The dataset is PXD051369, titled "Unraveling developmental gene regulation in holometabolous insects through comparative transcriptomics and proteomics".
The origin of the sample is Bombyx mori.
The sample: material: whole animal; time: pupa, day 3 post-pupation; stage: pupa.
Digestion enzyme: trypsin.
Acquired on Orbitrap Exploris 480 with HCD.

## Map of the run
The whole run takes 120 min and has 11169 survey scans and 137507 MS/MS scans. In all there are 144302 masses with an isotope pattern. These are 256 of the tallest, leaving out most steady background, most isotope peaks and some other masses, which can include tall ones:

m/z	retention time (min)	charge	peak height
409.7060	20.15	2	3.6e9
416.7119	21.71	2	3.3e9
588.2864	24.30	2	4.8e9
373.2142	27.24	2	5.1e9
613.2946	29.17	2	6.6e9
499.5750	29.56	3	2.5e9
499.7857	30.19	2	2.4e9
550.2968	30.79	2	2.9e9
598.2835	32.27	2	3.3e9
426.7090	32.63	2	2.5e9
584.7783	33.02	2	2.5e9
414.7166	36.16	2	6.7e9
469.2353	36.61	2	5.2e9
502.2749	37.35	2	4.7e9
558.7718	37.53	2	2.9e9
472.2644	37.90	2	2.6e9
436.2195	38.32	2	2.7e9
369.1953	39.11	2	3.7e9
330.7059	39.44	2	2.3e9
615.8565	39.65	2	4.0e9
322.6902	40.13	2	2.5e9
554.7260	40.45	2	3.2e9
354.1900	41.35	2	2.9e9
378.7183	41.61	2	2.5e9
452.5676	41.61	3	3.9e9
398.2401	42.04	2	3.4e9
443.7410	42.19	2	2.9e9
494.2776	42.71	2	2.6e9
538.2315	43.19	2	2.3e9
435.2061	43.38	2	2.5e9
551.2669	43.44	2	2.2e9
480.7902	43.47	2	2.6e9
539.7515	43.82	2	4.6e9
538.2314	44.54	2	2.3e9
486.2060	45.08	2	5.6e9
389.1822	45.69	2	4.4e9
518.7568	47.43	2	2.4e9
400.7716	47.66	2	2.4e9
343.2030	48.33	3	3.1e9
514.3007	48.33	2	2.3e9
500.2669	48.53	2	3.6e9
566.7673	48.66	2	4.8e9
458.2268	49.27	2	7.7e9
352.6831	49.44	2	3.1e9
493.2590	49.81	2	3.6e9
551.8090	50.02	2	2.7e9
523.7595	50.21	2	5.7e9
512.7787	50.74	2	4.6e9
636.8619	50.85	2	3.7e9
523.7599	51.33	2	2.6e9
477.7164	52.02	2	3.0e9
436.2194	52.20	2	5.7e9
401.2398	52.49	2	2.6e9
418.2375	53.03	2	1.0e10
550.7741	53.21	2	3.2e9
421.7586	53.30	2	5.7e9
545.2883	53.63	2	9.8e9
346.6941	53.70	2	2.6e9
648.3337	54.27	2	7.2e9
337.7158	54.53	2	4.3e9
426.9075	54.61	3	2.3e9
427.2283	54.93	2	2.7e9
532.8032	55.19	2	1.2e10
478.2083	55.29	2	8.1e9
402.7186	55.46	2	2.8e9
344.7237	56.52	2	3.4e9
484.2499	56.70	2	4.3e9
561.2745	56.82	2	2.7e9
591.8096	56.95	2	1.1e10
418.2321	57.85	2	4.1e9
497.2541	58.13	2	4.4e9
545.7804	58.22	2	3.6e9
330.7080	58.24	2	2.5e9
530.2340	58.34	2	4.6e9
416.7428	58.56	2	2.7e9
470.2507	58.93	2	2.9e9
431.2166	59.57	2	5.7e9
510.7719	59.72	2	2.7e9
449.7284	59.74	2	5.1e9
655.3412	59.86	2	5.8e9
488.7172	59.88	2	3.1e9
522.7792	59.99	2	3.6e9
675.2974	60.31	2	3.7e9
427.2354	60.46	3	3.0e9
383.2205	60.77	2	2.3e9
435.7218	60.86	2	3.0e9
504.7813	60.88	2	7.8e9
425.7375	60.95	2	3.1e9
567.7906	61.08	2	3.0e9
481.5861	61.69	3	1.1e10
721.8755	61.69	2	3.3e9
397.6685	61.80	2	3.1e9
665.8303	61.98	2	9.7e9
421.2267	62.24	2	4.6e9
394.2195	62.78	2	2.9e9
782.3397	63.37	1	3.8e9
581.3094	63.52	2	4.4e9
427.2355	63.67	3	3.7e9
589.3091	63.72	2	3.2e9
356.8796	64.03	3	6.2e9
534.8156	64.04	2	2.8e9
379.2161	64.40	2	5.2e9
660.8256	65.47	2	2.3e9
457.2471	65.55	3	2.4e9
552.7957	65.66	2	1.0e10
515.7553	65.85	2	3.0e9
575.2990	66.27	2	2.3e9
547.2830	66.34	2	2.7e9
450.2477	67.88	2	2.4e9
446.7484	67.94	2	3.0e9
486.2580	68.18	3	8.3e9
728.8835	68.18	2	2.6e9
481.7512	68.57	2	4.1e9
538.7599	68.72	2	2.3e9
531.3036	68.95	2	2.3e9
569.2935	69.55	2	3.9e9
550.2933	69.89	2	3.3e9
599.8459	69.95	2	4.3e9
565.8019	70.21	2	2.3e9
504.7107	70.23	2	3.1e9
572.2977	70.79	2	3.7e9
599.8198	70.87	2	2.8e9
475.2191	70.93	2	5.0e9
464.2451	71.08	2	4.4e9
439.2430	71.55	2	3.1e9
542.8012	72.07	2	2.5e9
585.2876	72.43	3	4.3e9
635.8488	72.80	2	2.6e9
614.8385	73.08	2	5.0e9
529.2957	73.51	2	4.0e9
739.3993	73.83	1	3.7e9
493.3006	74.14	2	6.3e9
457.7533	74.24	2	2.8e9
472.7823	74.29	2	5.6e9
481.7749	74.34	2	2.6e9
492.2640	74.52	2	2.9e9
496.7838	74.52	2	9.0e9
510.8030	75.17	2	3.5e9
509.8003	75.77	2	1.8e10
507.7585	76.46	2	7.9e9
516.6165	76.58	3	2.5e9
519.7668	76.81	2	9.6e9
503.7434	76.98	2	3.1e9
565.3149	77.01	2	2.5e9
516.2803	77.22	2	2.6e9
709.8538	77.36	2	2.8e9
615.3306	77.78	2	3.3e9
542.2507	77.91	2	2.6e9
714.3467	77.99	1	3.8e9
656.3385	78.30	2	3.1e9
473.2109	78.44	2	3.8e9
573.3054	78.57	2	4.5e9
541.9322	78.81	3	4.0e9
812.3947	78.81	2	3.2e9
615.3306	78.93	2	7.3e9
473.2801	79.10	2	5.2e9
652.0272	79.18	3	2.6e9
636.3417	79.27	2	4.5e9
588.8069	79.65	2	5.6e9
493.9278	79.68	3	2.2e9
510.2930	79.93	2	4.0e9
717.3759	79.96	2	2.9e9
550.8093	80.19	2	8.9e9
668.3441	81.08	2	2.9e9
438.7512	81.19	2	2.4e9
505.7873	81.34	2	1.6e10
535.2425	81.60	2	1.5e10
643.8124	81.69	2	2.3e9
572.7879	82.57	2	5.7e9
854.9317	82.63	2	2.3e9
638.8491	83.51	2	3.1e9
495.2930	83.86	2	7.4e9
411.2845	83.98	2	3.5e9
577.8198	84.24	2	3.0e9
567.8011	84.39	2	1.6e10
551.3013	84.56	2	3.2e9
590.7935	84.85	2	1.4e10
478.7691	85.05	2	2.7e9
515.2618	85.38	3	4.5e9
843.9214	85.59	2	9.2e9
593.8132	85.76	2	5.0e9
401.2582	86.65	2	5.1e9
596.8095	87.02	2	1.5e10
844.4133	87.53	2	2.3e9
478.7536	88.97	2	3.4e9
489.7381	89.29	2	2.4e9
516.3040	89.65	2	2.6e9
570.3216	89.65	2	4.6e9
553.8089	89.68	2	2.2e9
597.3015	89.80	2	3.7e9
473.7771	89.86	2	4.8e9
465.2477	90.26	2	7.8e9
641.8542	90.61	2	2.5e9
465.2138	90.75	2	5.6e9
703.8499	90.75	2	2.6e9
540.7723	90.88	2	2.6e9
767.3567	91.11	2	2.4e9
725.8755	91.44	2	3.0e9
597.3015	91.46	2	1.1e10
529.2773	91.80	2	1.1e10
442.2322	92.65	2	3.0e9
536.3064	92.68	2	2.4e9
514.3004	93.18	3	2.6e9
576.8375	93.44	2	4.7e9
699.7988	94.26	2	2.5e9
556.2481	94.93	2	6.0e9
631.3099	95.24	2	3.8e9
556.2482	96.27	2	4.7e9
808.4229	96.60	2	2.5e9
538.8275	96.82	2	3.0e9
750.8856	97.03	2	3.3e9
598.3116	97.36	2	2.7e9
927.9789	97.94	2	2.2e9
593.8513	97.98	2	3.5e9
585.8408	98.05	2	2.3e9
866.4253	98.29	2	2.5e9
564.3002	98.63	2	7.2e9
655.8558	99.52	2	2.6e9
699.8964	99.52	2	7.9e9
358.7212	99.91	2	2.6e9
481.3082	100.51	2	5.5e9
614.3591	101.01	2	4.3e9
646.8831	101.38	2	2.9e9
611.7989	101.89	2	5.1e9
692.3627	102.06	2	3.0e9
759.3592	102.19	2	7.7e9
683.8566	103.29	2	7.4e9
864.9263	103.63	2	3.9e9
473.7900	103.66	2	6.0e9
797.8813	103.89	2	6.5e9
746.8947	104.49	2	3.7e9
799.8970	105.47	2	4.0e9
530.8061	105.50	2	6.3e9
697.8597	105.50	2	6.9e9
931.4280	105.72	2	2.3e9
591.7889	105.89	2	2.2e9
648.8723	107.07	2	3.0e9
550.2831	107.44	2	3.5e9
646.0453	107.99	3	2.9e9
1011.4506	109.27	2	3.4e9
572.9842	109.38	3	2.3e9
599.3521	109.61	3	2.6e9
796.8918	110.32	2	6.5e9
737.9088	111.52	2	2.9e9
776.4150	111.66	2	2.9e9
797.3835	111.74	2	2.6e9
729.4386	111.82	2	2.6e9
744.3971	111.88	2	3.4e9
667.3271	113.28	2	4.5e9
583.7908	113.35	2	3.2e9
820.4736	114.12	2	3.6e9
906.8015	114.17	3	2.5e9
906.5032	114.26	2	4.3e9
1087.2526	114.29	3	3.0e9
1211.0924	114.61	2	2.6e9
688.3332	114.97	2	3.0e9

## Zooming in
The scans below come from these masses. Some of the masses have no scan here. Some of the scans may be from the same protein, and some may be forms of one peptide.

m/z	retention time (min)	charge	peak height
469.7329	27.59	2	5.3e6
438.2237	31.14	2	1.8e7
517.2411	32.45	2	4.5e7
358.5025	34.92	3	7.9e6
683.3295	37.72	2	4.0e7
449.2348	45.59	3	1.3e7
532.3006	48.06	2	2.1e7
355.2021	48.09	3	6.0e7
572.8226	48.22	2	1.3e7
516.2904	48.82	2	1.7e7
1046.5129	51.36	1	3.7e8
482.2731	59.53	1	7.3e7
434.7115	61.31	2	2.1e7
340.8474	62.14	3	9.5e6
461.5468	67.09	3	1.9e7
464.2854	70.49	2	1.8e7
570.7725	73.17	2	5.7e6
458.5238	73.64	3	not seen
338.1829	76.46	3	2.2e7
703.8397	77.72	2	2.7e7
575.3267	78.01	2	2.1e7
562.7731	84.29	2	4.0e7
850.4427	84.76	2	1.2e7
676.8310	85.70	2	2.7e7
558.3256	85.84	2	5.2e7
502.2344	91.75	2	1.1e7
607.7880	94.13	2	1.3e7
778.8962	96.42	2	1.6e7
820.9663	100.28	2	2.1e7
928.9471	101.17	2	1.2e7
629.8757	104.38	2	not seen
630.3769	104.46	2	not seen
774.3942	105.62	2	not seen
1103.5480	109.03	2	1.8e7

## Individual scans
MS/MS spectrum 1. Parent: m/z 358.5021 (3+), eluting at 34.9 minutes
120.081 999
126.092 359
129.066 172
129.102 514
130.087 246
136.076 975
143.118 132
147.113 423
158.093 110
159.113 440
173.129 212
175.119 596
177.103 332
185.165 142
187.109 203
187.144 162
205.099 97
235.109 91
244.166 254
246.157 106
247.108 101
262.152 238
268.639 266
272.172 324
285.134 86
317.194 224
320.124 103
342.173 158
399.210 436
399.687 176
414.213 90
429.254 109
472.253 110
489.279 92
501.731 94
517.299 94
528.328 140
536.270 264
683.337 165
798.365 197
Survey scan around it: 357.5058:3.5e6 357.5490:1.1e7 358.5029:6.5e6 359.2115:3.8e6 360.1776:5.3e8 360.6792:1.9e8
Candidates, best first: {"AGFDFHHSR": "99%"}
Protein: Nudix hydrolase domain-containing protein (101736441, A0A8R2AQ90)
Annotation: 120.08 imm(F), 129.07 b(2), 158.09 y(1)-NH3, 175.12 y(1), 262.15 y(2), 268.64 y(4)²⁺, 320.12 internal GFD, 342.17 y(5)²⁺, 399.21 y(3), 399.69 y(6)²⁺, 501.73 y(8)²⁺, 536.27 y(4), 683.34 y(5), 798.37 y(6)

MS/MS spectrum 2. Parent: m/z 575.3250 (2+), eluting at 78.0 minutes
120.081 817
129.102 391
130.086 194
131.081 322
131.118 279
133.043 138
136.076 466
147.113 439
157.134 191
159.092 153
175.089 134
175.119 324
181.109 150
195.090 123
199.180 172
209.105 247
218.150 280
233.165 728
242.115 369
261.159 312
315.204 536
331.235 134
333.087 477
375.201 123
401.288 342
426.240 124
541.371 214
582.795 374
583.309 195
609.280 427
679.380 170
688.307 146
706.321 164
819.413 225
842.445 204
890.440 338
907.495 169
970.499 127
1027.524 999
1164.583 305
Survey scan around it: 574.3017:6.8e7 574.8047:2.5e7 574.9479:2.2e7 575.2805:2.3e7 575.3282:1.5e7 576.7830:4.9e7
Candidates, best first: {"HADWVPILAK": "99%"}
Protein: Nudix hydrolase domain-containing protein (101736441, A0A8R2AQ90)
Annotation: 129.10 y(1)-H2O, 130.09 y(1)-NH3, 147.11 y(1), 159.09 imm(W), 181.11 a(2), 209.11 b(2), 218.15 y(2), 331.24 y(3), 541.37 y(5), 609.28 b(5), 819.41 b(7)
Probable second peptide in the scan: IC[Carbamidomethyl]GDIHGQYYDLLR (3+, m/z 574.95): 175.12 y(1), 401.29 y(3), 679.38 y(5), 842.45 y(6), 970.50 y(7), 1027.52 y(8), 1164.58 y(9)

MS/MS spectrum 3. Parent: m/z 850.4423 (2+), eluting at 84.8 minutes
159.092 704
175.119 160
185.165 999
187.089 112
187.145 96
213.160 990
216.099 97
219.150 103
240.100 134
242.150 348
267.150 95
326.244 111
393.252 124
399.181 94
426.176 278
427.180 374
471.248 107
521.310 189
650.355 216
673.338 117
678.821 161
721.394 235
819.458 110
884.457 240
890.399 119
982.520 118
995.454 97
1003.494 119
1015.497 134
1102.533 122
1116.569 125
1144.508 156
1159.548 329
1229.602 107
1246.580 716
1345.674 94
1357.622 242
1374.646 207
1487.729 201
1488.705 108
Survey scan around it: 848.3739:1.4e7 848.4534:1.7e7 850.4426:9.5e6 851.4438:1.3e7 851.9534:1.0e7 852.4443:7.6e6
Candidates, best first: {"VIIQSGSMYAEGAFVK": "99%"}
Protein: Antennal esterase (100462952, D9ILE0)
Annotation: 185.17 a(2), 213.16 b(2), 216.10 internal QS, 242.15 internal IQ, 326.24 b(3), 393.25 y(3), 521.31 y(5), 650.36 y(6), 678.82 y(13)-H2O²⁺, 721.39 y(7), 884.46 y(8), 1015.50 y(9), 1102.53 y(10), 1159.55 y(11), 1246.58 y(12), 1357.62 y(13)-NH3, 1374.65 y(13), 1487.73 y(14)

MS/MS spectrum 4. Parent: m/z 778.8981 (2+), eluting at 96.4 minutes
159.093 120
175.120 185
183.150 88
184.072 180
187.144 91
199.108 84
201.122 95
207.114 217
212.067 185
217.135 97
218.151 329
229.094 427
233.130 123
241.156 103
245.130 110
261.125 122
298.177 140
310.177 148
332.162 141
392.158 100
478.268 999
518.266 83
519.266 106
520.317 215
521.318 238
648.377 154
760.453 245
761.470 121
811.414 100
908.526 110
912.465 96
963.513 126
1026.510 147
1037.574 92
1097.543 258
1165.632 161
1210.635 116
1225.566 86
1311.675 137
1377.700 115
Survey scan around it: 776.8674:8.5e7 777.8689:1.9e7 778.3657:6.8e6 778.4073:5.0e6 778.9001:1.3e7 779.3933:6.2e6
Candidates, best first: {"NNYGAEFLGIPYAK": "90%"}
Protein: Antennal esterase (100462952, D9ILE0)
Annotation: 201.12 y(2)-NH3, 212.07 b(2)-NH3, 218.15 y(2), 229.09 b(2), 233.13 internal PY-CO, 261.13 internal PY, 332.16 internal PYA, 392.16 b(3), 478.27 y(4), 648.38 y(6), 908.53 y(8), 1037.57 y(9), 1165.63 y(11), 1311.68 y(12)-NH3

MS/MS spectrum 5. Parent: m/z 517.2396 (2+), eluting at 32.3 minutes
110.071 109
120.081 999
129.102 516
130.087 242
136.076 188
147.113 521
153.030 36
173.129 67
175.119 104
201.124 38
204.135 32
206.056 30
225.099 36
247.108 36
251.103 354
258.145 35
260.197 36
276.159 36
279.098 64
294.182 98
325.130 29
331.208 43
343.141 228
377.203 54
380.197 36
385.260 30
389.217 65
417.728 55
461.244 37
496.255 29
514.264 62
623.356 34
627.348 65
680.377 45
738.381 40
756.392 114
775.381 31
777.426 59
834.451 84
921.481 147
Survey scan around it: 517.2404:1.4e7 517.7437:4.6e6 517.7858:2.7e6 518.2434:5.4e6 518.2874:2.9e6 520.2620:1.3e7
Candidates, best first: unknown
Several fragments fit a peptide of similar m/z: ISGPGPHEIK (2+, m/z 517.79): 147.11 y(1), 201.12 b(2), 258.15 b(3), 260.20 y(2), 680.38 y(6), 777.43 y(7), 834.45 y(8), 921.48 y(9)

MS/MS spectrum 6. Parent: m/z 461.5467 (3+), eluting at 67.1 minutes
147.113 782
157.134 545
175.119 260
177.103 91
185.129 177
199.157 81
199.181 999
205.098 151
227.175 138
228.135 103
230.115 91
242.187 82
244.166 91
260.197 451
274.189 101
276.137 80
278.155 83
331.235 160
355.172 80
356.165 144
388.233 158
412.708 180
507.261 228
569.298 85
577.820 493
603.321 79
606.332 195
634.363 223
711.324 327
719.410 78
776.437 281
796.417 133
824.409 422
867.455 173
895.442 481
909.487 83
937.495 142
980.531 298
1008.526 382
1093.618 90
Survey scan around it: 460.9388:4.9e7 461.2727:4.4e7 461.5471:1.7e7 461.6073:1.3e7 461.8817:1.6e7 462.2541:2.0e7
Candidates, best first: no confident match

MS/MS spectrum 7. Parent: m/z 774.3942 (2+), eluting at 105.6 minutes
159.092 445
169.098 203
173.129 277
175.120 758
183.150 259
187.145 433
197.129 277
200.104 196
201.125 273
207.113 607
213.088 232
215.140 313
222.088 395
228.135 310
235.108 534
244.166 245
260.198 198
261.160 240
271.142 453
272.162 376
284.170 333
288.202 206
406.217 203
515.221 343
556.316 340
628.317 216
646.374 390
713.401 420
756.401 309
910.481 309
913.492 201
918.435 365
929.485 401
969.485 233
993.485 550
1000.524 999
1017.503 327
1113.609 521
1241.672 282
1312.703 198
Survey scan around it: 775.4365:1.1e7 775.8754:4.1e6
Candidates, best first: {"GVNFLVWDVGGQEK": "60%", "GDRGFTGARGFPGPR": "15%"}
Protein: ADP-ribosylation factor-like protein 11 (A0A8R2QVD4), if the peptide is right
Annotation, assuming the first: 159.09 imm(W), 271.14 b(3), 918.44 y(8), 1017.50 y(9)

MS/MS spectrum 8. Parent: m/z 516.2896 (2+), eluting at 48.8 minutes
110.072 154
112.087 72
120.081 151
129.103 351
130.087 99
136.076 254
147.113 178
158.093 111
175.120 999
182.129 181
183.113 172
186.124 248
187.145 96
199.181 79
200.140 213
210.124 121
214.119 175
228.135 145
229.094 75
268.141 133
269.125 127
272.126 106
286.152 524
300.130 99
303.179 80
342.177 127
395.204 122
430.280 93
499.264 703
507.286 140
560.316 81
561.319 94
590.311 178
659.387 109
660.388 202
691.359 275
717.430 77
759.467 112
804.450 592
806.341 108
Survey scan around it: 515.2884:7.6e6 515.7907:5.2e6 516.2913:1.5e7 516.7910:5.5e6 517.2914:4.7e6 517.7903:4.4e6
Candidates, best first: {"QVLTC[Carbamidomethyl]GVVR": "90%"}
Protein: Uncharacterized protein (A0A8R2ARU7)
Annotation: 112.09 imm(R-NH3), 158.09 y(1)-NH3, 175.12 y(1), 200.14 a(2), 210.12 b(2)-H2O, 228.14 b(2), 430.28 y(4), 507.29 precursor-H2O²⁺, 590.31 y(5), 691.36 y(6), 804.45 y(7)

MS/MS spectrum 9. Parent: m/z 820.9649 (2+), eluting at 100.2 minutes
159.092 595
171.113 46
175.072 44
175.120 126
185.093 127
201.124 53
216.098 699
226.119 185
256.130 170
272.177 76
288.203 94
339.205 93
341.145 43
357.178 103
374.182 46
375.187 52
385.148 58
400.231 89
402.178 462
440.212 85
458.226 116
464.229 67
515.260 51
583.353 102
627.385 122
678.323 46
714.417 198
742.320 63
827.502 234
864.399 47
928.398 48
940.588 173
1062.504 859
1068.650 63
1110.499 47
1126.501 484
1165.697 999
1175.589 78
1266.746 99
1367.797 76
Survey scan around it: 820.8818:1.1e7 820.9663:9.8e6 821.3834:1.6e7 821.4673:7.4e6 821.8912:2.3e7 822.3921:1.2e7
Candidates, best first: {"SSVTTPQILSPIELR": "99%"}
Protein: Uncharacterized protein (A0A8R2ARU7)
Annotation: 175.07 b(2), 175.12 y(1), 256.13 b(3)-H2O, 288.20 y(2), 339.21 internal PQI, 357.18 b(4)-H2O, 375.19 b(4), 458.23 b(5)-H2O, 583.35 y(10)²⁺, 627.39 y(5), 714.42 y(6), 827.50 y(7), 940.59 y(8), 1068.65 y(9), 1165.70 y(10), 1266.75 y(11), 1367.80 y(12)
Probable second peptide in the scan: TNWLPTWYDAAM[Oxidation]R (2+, m/z 820.88): 216.10 b(2), 402.18 b(3), 464.23 y(4), 515.26 b(4), 742.32 y(6), 928.40 y(7), 1062.50 b(8), 1126.50 y(9)

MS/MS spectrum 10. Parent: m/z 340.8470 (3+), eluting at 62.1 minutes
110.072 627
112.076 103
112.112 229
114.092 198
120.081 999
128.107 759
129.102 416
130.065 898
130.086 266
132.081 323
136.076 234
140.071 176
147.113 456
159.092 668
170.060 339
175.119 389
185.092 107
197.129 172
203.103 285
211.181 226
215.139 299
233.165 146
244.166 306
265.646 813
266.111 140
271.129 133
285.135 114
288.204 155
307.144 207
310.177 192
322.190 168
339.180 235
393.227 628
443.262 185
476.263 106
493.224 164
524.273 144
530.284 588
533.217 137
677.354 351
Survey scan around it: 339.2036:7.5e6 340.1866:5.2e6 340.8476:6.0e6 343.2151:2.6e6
Candidates, best first: {"TELFHAFR": "98%"}
Protein: Cytoplasmic FMR1-interacting protein (A0A8R2LYY0)
Annotation: 110.07 imm(H), 120.08 imm(F), 175.12 y(1), 203.10 a(2), 265.65 y(4)²⁺, 322.19 y(2), 339.18 y(5)²⁺, 393.23 y(3), 530.28 y(4), 677.35 y(5)

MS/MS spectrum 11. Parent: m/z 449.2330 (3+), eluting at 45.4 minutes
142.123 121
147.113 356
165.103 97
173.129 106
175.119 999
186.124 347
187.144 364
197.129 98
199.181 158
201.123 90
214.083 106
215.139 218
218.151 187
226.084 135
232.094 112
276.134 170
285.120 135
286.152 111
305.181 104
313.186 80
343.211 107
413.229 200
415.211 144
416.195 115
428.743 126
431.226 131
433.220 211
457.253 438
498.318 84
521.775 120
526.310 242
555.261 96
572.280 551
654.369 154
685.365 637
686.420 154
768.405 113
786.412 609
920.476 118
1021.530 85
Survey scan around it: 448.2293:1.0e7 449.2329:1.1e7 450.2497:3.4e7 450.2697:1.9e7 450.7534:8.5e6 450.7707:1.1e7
Candidates, best first: not identified

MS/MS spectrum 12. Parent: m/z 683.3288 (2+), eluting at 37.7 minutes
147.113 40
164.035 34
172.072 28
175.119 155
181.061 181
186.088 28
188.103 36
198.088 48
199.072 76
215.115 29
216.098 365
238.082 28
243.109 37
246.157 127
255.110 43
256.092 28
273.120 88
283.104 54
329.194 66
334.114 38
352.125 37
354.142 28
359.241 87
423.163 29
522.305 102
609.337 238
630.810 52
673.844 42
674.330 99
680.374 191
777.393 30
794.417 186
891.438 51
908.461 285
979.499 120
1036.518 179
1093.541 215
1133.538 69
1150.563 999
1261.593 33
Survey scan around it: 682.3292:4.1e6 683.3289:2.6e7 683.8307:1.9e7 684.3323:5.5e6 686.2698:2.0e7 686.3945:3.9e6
Candidates, best first: {"SQGGGANNASYLAR": "99%"}
Protein: Mitochondrial-processing peptidase subunit beta (A0A8R2GE06)
Annotation: 172.07 internal GGG, 175.12 y(1), 186.09 internal QG, 188.10 a(2), 198.09 b(2)-H2O, 199.07 b(2)-NH3, 216.10 b(2), 243.11 internal QGG, 246.16 y(2), 255.11 b(3)-H2O, 256.09 b(3)-NH3, 273.12 b(3), 359.24 y(3), 522.31 y(4), 609.34 y(5), 630.81 y(13)-H2O²⁺, 674.33 precursor-H2O²⁺, 680.37 y(6), 777.39 y(7)-NH3, 794.42 y(7), 891.44 y(8)-NH3, 908.46 y(8), 979.50 y(9), 1036.52 y(10), 1093.54 y(11), 1133.54 y(12)-NH3, 1150.56 y(12), 1261.59 y(13)-NH3

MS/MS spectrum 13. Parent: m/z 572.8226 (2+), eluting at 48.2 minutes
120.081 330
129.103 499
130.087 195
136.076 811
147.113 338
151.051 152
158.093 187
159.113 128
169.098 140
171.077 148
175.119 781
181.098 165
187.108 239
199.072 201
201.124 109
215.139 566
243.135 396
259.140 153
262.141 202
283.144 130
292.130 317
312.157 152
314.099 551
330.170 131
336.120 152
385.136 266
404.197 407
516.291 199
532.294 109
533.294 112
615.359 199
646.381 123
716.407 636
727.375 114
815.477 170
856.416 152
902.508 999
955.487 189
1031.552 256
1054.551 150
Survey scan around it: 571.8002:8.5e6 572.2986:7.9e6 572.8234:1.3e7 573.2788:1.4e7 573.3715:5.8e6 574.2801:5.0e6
Candidates, best first: {"IESVTVQNVR": "99%"}
Protein: Mitochondrial-processing peptidase subunit beta (A0A8R2GE06)
Annotation: 158.09 y(1)-NH3, 159.11 internal SV-CO, 169.10 internal SV-H2O, 175.12 y(1), 187.11 internal SV, 201.12 internal VT, 215.14 a(2), 243.14 b(2), 312.16 b(3)-H2O, 330.17 b(3), 516.29 y(4), 615.36 y(5), 716.41 y(6), 815.48 y(7), 902.51 y(8), 1031.55 y(9)

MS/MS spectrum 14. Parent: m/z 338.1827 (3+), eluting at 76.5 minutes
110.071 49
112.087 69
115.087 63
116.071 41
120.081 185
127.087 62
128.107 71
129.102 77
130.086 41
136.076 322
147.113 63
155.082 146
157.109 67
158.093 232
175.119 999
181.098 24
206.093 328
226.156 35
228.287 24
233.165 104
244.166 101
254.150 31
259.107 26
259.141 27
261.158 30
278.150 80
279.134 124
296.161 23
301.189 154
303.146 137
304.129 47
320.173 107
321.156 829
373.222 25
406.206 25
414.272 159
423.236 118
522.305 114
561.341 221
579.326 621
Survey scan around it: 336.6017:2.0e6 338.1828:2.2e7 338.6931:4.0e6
Candidates, best first: no peptide assigned

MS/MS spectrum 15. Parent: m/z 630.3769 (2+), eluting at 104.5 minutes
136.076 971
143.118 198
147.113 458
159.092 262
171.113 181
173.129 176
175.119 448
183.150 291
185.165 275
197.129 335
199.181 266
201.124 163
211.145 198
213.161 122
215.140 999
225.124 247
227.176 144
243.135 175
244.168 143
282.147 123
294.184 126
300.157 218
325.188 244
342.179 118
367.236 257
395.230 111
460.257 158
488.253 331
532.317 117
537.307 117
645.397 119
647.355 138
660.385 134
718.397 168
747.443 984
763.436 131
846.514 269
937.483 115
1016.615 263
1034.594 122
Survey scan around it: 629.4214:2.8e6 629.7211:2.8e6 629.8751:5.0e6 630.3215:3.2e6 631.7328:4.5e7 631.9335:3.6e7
Candidates, best first: {"EIGLVPLNYIK picked at isotope +1": "99%"}
Protein: Peroxisomal membrane protein PEX13 (A0A8R2DN47)
Annotation: 136.08 imm(Y), 143.12 internal IG-CO, 147.11 y(1), 171.11 internal IG, 183.15 internal PL-CO, 185.17 internal LV-CO, 197.13 internal VP, 211.15 internal PL, 213.16 internal LV, 215.14 a(2), 225.12 b(2)-H2O, 243.14 b(2), 282.15 b(3)-H2O, 300.16 b(3), 325.19 internal PLN, 367.24 internal GLVP, 395.23 b(4)-H2O, 488.25 internal PLNY, 537.31 y(4), 747.44 y(6), 846.51 y(7), 1016.62 y(9)

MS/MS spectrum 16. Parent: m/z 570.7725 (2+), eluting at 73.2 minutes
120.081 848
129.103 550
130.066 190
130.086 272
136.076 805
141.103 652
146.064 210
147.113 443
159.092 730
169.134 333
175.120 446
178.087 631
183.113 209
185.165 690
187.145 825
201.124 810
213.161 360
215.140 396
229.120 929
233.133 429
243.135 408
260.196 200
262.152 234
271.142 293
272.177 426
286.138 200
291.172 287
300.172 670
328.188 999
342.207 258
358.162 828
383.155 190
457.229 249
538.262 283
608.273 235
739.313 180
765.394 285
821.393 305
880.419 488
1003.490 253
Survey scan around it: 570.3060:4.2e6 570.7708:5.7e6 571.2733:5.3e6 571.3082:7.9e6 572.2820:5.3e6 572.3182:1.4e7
Candidates, best first: {"M[Oxidation]LDNLFESR": "99%"}
Protein: Antennal esterase (100462952, D9ILE0)
Annotation: 120.08 imm(F), 175.12 y(1), 233.13 a(2), 262.15 y(2), 538.26 y(4), 765.39 y(6), 880.42 y(7)

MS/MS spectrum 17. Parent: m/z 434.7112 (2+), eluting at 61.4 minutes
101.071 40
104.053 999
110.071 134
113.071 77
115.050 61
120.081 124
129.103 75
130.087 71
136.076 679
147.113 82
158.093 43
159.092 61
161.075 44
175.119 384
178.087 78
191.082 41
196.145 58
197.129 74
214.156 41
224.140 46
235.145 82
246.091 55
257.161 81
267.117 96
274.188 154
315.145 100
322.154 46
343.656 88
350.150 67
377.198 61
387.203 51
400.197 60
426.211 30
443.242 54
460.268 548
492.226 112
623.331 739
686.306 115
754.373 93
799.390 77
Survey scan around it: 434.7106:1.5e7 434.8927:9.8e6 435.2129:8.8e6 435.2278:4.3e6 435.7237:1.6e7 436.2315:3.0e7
Candidates, best first: {"GGMYWVR": "98%"}
Protein: Mitochondrial-processing peptidase subunit beta (A0A8R2GE06)
Annotation: 104.05 imm(M), 115.05 b(2), 136.08 imm(Y), 158.09 y(1)-NH3, 159.09 imm(W), 175.12 y(1), 246.09 b(3), 257.16 y(2)-NH3, 274.19 y(2), 322.15 internal YW-CO, 350.15 internal YW, 443.24 y(3)-NH3, 460.27 y(3), 623.33 y(4), 754.37 y(5)

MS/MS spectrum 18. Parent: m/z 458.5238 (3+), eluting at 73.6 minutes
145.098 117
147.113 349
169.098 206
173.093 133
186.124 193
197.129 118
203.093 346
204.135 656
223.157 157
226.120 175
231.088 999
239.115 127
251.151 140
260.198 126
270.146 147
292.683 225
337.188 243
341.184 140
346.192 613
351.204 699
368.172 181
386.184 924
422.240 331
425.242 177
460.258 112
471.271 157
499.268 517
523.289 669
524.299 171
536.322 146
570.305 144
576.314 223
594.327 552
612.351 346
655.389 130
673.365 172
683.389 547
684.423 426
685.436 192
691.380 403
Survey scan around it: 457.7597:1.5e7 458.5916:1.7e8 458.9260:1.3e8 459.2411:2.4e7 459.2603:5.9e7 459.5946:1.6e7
Candidates, best first: none found
Several fragments fit a peptide of similar m/z: FTHILAPATAFGK (3+, m/z 458.59): 147.11 y(1), 204.14 y(2), 351.20 y(3), 386.18 b(3), 422.24 y(4), 499.27 b(4), 523.29 y(5), 594.33 y(6), 612.35 b(5), 683.39 b(6), 691.38 y(7)

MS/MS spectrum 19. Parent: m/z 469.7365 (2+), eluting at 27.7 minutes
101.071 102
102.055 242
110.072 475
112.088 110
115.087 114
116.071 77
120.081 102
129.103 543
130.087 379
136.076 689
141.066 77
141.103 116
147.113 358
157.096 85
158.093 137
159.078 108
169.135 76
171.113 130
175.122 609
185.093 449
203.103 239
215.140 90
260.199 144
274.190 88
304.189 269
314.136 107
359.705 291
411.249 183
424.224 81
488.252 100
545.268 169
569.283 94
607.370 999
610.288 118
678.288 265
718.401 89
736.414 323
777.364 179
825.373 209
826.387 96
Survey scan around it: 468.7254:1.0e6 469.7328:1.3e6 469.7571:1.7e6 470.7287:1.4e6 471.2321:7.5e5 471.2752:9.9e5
Candidates, best first: {"IGSAGEYGGK": "90%"}
Protein: Antennal esterase (100462952, D9ILE0)
Annotation: 102.06 imm(E), 129.10 y(1)-H2O, 130.09 y(1)-NH3, 136.08 imm(Y), 147.11 y(1), 171.11 b(2), 424.22 y(4), 610.29 y(6), 825.37 y(9)

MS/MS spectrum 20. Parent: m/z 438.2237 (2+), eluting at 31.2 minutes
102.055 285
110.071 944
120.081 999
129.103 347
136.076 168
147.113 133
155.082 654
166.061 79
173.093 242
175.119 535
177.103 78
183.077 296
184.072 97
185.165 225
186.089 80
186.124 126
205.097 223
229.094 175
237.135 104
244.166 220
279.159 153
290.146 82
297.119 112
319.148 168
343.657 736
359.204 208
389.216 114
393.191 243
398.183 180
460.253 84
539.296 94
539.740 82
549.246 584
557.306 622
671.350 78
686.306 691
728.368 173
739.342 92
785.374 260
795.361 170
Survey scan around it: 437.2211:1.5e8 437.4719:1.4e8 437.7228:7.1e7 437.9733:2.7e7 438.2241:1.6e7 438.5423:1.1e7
Candidates, best first: {"FGNPTPSR": "99%"}
Protein: Antennal esterase (100462952, D9ILE0)
Annotation: 120.08 imm(F), 175.12 y(1), 177.10 a(2), 205.10 b(2), 279.16 y(5)²⁺, 359.20 y(3), 398.18 b(4)-H2O, 460.25 y(4), 539.30 y(5)-H2O, 557.31 y(5), 671.35 y(6), 728.37 y(7)

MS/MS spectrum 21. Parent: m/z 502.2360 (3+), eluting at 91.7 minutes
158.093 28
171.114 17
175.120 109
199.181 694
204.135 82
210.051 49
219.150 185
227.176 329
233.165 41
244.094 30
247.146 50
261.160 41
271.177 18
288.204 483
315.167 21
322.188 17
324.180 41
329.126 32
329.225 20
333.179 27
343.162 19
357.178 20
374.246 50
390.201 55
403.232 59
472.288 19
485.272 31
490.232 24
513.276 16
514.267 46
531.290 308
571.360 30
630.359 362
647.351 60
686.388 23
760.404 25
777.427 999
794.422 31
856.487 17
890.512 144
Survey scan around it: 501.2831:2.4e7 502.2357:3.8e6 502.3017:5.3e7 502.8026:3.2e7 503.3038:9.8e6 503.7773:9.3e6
Candidates, best first: no reliable match

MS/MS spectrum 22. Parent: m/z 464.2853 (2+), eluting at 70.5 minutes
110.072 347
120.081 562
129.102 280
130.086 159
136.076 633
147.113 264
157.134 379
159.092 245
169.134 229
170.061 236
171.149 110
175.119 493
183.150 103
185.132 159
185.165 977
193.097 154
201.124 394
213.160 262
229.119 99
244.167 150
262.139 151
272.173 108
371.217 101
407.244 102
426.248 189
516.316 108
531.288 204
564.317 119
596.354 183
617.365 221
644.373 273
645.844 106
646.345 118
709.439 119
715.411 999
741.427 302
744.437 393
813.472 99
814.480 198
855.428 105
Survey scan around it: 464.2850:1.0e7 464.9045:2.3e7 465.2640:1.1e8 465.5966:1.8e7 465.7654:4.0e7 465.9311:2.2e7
Candidates, best first: {"LVALNLER": "95%"}
Protein: Small ribosomal subunit protein bS16m (101745655, A0A8R1WIM4)
Annotation: 175.12 y(1), 185.17 a(2), 213.16 b(2), 531.29 y(4), 644.37 y(5), 715.41 y(6), 814.48 y(7)

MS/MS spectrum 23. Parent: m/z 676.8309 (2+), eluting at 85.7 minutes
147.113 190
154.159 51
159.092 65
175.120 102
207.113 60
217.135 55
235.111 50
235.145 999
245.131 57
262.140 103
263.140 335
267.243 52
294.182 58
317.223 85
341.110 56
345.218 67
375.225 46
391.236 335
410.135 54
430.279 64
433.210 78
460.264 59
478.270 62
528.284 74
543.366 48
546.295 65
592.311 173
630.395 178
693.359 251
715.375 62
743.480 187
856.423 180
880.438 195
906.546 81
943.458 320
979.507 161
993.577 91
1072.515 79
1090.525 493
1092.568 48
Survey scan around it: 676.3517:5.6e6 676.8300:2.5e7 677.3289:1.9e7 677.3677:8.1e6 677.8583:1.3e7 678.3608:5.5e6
Candidates, best first: {"YVFSYTGGSPFK": "99%"}
Protein: Antennal esterase (100462952, D9ILE0)
Annotation: 147.11 y(1), 235.15 a(2), 245.13 b(2)-H2O, 263.14 b(2), 294.18 y(2), 391.24 y(3), 478.27 y(4), 592.31 y(6), 693.36 y(7), 856.42 y(8), 943.46 y(9), 1072.52 y(10)-H2O, 1090.53 y(10)

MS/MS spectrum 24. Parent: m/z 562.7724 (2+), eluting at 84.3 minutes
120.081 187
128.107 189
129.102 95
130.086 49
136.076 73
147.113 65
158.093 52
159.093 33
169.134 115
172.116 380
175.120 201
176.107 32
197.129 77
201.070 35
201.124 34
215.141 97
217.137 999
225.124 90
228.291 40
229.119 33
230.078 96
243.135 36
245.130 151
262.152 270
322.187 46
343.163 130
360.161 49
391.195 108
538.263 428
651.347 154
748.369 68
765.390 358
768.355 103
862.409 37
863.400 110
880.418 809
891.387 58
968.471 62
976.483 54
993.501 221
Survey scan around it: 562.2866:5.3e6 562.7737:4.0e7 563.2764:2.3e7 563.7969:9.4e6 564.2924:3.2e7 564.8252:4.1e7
Relative to scan 16, the neutral mass is about 16.00 Da lighter. The peaks in common include scan 16's y(1), y(2), y(4), y(6) and y(7).
Candidates, best first: {"MLDNLFESR": "99%"}
Protein: Antennal esterase (100462952, D9ILE0)
Annotation: 120.08 imm(F), 158.09 y(1)-NH3, 175.12 y(1), 201.12 internal LD-CO, 217.14 a(2), 229.12 internal LD, 230.08 internal DN, 245.13 b(2), 262.15 y(2), 343.16 internal LDN, 360.16 b(3), 391.20 y(3), 538.26 y(4), 651.35 y(5), 748.37 y(6)-NH3, 765.39 y(6), 862.41 y(7)-H2O, 863.40 b(7), 880.42 y(7), 976.48 y(8)-NH3, 993.50 y(8)

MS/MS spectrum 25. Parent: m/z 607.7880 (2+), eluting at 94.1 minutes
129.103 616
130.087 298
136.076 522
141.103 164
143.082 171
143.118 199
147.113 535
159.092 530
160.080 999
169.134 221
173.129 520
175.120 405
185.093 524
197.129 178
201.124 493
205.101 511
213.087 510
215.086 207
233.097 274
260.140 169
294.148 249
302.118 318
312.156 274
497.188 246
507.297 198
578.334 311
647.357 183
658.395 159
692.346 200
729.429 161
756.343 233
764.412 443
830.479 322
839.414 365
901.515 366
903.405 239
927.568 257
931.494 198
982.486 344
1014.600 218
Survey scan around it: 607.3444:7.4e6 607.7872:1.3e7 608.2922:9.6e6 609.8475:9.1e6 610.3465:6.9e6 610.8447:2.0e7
Candidates, best first: {"MTSMWANFVK": "99%"}
Protein: Antennal esterase (100462952, D9ILE0)
Annotation: 129.10 y(1)-H2O, 130.09 y(1)-NH3, 147.11 y(1), 159.09 imm(W), 205.10 a(2), 215.09 b(2)-H2O, 233.10 b(2), 302.12 b(3)-H2O, 507.30 y(4), 578.33 y(5), 764.41 y(6), 982.49 y(8)
Probable second peptide in the scan: SLLATALQIER (2+, m/z 607.86): 175.12 y(1), 201.12 b(2), 658.40 y(5), 729.43 y(6), 830.48 y(7), 901.52 y(8), 1014.60 y(9)

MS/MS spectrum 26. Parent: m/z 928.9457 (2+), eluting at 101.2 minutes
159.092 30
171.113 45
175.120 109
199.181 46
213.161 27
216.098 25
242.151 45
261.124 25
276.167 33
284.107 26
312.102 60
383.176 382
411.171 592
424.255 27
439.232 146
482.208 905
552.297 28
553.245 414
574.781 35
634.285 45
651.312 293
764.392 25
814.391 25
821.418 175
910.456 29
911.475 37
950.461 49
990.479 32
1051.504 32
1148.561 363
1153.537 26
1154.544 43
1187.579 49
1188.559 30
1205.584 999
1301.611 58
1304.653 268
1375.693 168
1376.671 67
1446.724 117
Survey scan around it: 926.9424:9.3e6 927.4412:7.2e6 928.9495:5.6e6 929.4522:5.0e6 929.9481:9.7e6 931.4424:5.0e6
Candidates, best first: {"C[Pyro-carbamidomethyl]PAVAAVGPTEGLPDYTR": "70%"}
Protein: Mitochondrial-processing peptidase subunit beta (A0A8R2GE06), if the peptide is right
Annotation: 171.11 internal AV, 175.12 y(1), 242.15 internal AVA, 276.17 y(2), 284.11 a(3), 312.10 b(3), 383.18 a(4), 411.17 b(4), 439.23 y(3), 482.21 b(5), 553.25 b(6), 574.78 y(10)²⁺, 634.29 y(5)-NH3, 651.31 y(5), 764.39 y(6), 821.42 y(7), 950.46 y(8), 1051.50 y(9), 1148.56 y(10), 1187.58 y(11)-H2O, 1205.58 y(11), 1304.65 y(12), 1375.69 y(13), 1446.72 y(14)

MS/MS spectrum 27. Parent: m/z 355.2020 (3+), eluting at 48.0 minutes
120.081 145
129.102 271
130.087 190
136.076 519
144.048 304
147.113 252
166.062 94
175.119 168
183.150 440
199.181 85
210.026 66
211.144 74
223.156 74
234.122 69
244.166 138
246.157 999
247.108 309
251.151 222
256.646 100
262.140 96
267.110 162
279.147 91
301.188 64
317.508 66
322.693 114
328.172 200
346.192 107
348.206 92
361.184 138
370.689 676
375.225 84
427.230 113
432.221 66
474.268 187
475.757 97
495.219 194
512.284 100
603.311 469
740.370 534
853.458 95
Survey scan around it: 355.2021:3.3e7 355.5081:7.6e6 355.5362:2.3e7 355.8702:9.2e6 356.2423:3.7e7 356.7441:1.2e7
Candidates, best first: {"IPIHELDAR": "99%"}
Protein: Mitochondrial-processing peptidase subunit beta (A0A8R2GE06)
Annotation: 175.12 y(1), 183.15 a(2), 211.14 b(2), 223.16 internal IH-CO, 246.16 y(2), 251.15 internal IH, 267.11 internal HE, 317.51 y(8)³⁺, 348.21 internal PIH, 361.18 y(3), 370.69 y(6)²⁺, 427.23 y(7)²⁺, 474.27 y(4), 475.76 y(8)²⁺, 495.22 internal HELD, 603.31 y(5), 740.37 y(6), 853.46 y(7)

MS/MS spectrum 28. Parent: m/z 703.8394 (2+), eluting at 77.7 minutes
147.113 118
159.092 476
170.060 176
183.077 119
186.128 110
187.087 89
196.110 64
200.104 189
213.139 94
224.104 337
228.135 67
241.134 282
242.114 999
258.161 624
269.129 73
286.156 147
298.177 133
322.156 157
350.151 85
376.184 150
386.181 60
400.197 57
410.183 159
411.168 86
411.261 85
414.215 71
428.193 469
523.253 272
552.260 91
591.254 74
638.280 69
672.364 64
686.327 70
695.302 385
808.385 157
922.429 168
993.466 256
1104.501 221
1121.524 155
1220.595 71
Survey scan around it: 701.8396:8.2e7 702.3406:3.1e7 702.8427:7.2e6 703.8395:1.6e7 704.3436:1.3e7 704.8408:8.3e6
Candidates, best first: {"WVQANIGDFGGDK": "99%"}
Protein: Antennal esterase (100462952, D9ILE0)
Annotation: 147.11 y(1), 159.09 imm(W), 200.10 internal QA, 228.14 internal VQ, 258.16 a(2), 286.16 b(2), 376.18 y(4), 414.22 b(3), 523.25 y(5), 552.26 y(11)-H2O²⁺, 638.28 y(6), 695.30 y(7), 808.39 y(8), 922.43 y(9), 993.47 y(10), 1104.50 y(11)-NH3, 1121.52 y(11), 1220.60 y(12)

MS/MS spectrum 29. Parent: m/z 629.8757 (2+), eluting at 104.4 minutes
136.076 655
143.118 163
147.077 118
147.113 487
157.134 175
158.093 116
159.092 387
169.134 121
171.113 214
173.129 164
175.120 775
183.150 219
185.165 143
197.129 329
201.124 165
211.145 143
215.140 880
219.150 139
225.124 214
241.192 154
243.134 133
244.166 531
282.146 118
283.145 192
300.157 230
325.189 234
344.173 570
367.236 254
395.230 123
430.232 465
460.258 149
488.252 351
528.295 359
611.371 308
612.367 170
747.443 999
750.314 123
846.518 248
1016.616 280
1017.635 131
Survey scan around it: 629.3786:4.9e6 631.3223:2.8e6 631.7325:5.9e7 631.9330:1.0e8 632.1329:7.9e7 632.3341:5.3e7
Candidates, best first: {"EIGLVPLNYIK": "99%"}
Protein: Peroxisomal membrane protein PEX13 (A0A8R2DN47)
Annotation: 136.08 imm(Y), 147.11 y(1), 215.14 a(2), 225.12 b(2)-H2O, 243.13 b(2), 282.15 b(3)-H2O, 300.16 b(3), 325.19 internal PLN, 367.24 internal GLVP, 395.23 b(4)-H2O, 488.25 internal PLNY, 747.44 y(6), 846.52 y(7), 1016.62 y(9)

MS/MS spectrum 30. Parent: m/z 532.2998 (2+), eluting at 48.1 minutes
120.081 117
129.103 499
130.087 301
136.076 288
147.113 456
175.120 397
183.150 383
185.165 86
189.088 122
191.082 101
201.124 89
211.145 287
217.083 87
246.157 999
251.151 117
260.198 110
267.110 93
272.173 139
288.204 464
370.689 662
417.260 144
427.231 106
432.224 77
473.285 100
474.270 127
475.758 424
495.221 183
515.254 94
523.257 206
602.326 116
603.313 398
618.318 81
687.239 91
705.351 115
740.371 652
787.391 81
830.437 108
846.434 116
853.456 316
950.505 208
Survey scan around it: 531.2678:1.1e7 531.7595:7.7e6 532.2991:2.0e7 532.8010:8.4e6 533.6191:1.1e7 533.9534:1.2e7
The same neutral mass as scan 27, at another charge and at about the same time. Shared peaks include scan 27's y(2), y(4), y(5), y(6), y(6)²⁺, y(7), y(7)²⁺ and y(8)²⁺.
Candidates, best first: {"IPIHELDAR": "99%"}
Protein: Mitochondrial-processing peptidase subunit beta (A0A8R2GE06)
Annotation: 175.12 y(1), 183.15 a(2), 211.15 b(2), 246.16 y(2), 251.15 internal IH, 267.11 internal HE, 370.69 y(6)²⁺, 427.23 y(7)²⁺, 474.27 y(4), 475.76 y(8)²⁺, 495.22 internal HELD, 603.31 y(5), 740.37 y(6), 853.46 y(7), 950.51 y(8)

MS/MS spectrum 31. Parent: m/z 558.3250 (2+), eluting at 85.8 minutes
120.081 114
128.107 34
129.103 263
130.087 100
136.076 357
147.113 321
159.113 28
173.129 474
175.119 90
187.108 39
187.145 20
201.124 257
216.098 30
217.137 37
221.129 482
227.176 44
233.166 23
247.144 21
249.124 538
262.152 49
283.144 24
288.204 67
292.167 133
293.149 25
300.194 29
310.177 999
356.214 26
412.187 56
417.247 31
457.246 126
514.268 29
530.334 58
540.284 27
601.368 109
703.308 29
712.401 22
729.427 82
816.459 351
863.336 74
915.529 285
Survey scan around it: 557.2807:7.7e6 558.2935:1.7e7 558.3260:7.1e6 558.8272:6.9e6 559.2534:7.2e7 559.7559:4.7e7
Candidates, best first: {"SIVSQALELR": "99%"}
Protein: Nudix hydrolase domain-containing protein (101736441, A0A8R2AQ90)
Annotation: 173.13 a(2), 175.12 y(1), 201.12 b(2), 288.20 y(2), 300.19 b(3), 356.21 y(6)-H2O²⁺, 417.25 y(3), 530.33 y(4), 601.37 y(5), 712.40 y(6)-NH3, 729.43 y(6), 816.46 y(7), 915.53 y(8)

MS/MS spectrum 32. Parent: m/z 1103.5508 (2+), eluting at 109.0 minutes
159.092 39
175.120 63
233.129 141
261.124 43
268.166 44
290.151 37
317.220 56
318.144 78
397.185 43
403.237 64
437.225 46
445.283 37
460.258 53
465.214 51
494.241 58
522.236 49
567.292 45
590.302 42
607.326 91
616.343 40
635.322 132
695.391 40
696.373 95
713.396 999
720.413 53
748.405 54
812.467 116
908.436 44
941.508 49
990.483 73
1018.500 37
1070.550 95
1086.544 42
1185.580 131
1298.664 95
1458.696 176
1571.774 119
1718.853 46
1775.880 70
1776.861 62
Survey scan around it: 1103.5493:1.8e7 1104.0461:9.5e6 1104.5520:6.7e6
Candidates, best first: {"LGPYGFLC[Carbamidomethyl]LDEEVPGNQGLK": "99%"}
Protein: Antennal esterase (100462952, D9ILE0)
Annotation: 233.13 internal PY-CO, 261.12 internal PY, 268.17 b(3), 317.22 y(3), 318.14 internal GPY, 397.19 internal PGNQ, 445.28 y(4), 465.21 internal PYGF, 567.29 internal PGNQGL, 607.33 a(6), 616.34 y(6), 635.32 b(6), 696.37 y(7)-NH3, 713.40 y(7), 720.41 a(7), 748.41 b(7), 812.47 y(8), 908.44 b(8), 941.51 y(9), 1018.50 y(18)²⁺, 1070.55 y(10), 1185.58 y(11), 1298.66 y(12), 1458.70 y(13), 1571.77 y(14), 1718.85 y(15), 1775.88 y(16)

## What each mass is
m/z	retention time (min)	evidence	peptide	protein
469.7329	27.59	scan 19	IGSAGEYGGK	Antennal esterase (D9ILE0)
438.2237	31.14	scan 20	FGNPTPSR	Antennal esterase (D9ILE0)
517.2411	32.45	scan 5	unknown	-
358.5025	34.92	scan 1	AGFDFHHSR	Nudix hydrolase domain-containing protein (A0A8R2AQ90)
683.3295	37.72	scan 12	SQGGGANNASYLAR	Mitochondrial-processing peptidase subunit beta (A0A8R2GE06)
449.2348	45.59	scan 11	unknown	-
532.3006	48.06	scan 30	IPIHELDAR	Mitochondrial-processing peptidase subunit beta (A0A8R2GE06)
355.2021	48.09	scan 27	IPIHELDAR	Mitochondrial-processing peptidase subunit beta (A0A8R2GE06)
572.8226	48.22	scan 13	IESVTVQNVR	Mitochondrial-processing peptidase subunit beta (A0A8R2GE06)
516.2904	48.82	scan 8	QVLTC[Carbamidomethyl]GVVR	Uncharacterized protein (A0A8R2ARU7)
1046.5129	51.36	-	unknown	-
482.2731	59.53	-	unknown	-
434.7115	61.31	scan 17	GGMYWVR	Mitochondrial-processing peptidase subunit beta (A0A8R2GE06)
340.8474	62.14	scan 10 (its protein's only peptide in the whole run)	TELFHAFR	Cytoplasmic FMR1-interacting protein (A0A8R2LYY0) (rests on one peptide)
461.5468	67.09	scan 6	unknown	-
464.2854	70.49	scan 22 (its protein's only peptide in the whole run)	LVALNLER	Small ribosomal subunit protein bS16m (A0A8R1WIM4) (rests on one peptide)
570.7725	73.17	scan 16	M[Oxidation]LDNLFESR	Antennal esterase (D9ILE0)
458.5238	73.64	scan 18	unknown	-
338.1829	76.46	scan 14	unknown	-
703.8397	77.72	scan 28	WVQANIGDFGGDK	Antennal esterase (D9ILE0)
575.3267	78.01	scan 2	HADWVPILAK	Nudix hydrolase domain-containing protein (A0A8R2AQ90)
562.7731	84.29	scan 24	MLDNLFESR	Antennal esterase (D9ILE0)
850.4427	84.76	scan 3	VIIQSGSMYAEGAFVK	Antennal esterase (D9ILE0)
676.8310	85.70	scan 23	YVFSYTGGSPFK	Antennal esterase (D9ILE0)
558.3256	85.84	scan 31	SIVSQALELR	Nudix hydrolase domain-containing protein (A0A8R2AQ90)
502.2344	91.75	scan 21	unknown	-
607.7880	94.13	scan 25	MTSMWANFVK	Antennal esterase (D9ILE0)
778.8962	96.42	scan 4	NNYGAEFLGIPYAK	Antennal esterase (D9ILE0)
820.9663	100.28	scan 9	SSVTTPQILSPIELR	Uncharacterized protein (A0A8R2ARU7)
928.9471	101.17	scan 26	C[Pyro-carbamidomethyl]PAVAAVGPTEGLPDYTR (uncertain)	Mitochondrial-processing peptidase subunit beta (A0A8R2GE06), if the peptide is right
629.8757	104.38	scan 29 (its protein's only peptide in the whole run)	EIGLVPLNYIK	Peroxisomal membrane protein PEX13 (A0A8R2DN47) (rests on one peptide)
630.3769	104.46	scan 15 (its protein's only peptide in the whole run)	EIGLVPLNYIK picked at isotope +1	Peroxisomal membrane protein PEX13 (A0A8R2DN47) (rests on one peptide)
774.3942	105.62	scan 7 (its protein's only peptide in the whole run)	GVNFLVWDVGGQEK (uncertain)	ADP-ribosylation factor-like protein 11 (A0A8R2QVD4), if the peptide is right (rests on one peptide)
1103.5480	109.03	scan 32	LGPYGFLC[Carbamidomethyl]LDEEVPGNQGLK	Antennal esterase (D9ILE0)

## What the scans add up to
- Scans 1, 2 and 31: 3 peptides of Nudix hydrolase domain-containing protein (101736441, A0A8R2AQ90). These scans cover residues 56-74 and 219-228 of its 260 residues.
- Scans 3, 4, 16, 19, 20, 23, 24, 25, 28 and 32: 9 peptides of Antennal esterase (100462952, D9ILE0). These scans cover residues 33-46, 118-127, 143-162, 170-182, 212-227, 409-420, 455-472 and 499-507 of its 526 residues.
- Scans 8 and 9: 2 peptides of Uncharacterized protein (A0A8R2ARU7). These scans cover residues 118-132 and 528-536 of its 612 residues.
- Scans 12, 13, 17, 27 and 30: 4 peptides of Mitochondrial-processing peptidase subunit beta (A0A8R2GE06). These scans cover residues 303-316, 410-428 and 459-465 of its 466 residues. Scan 26 may belong here too.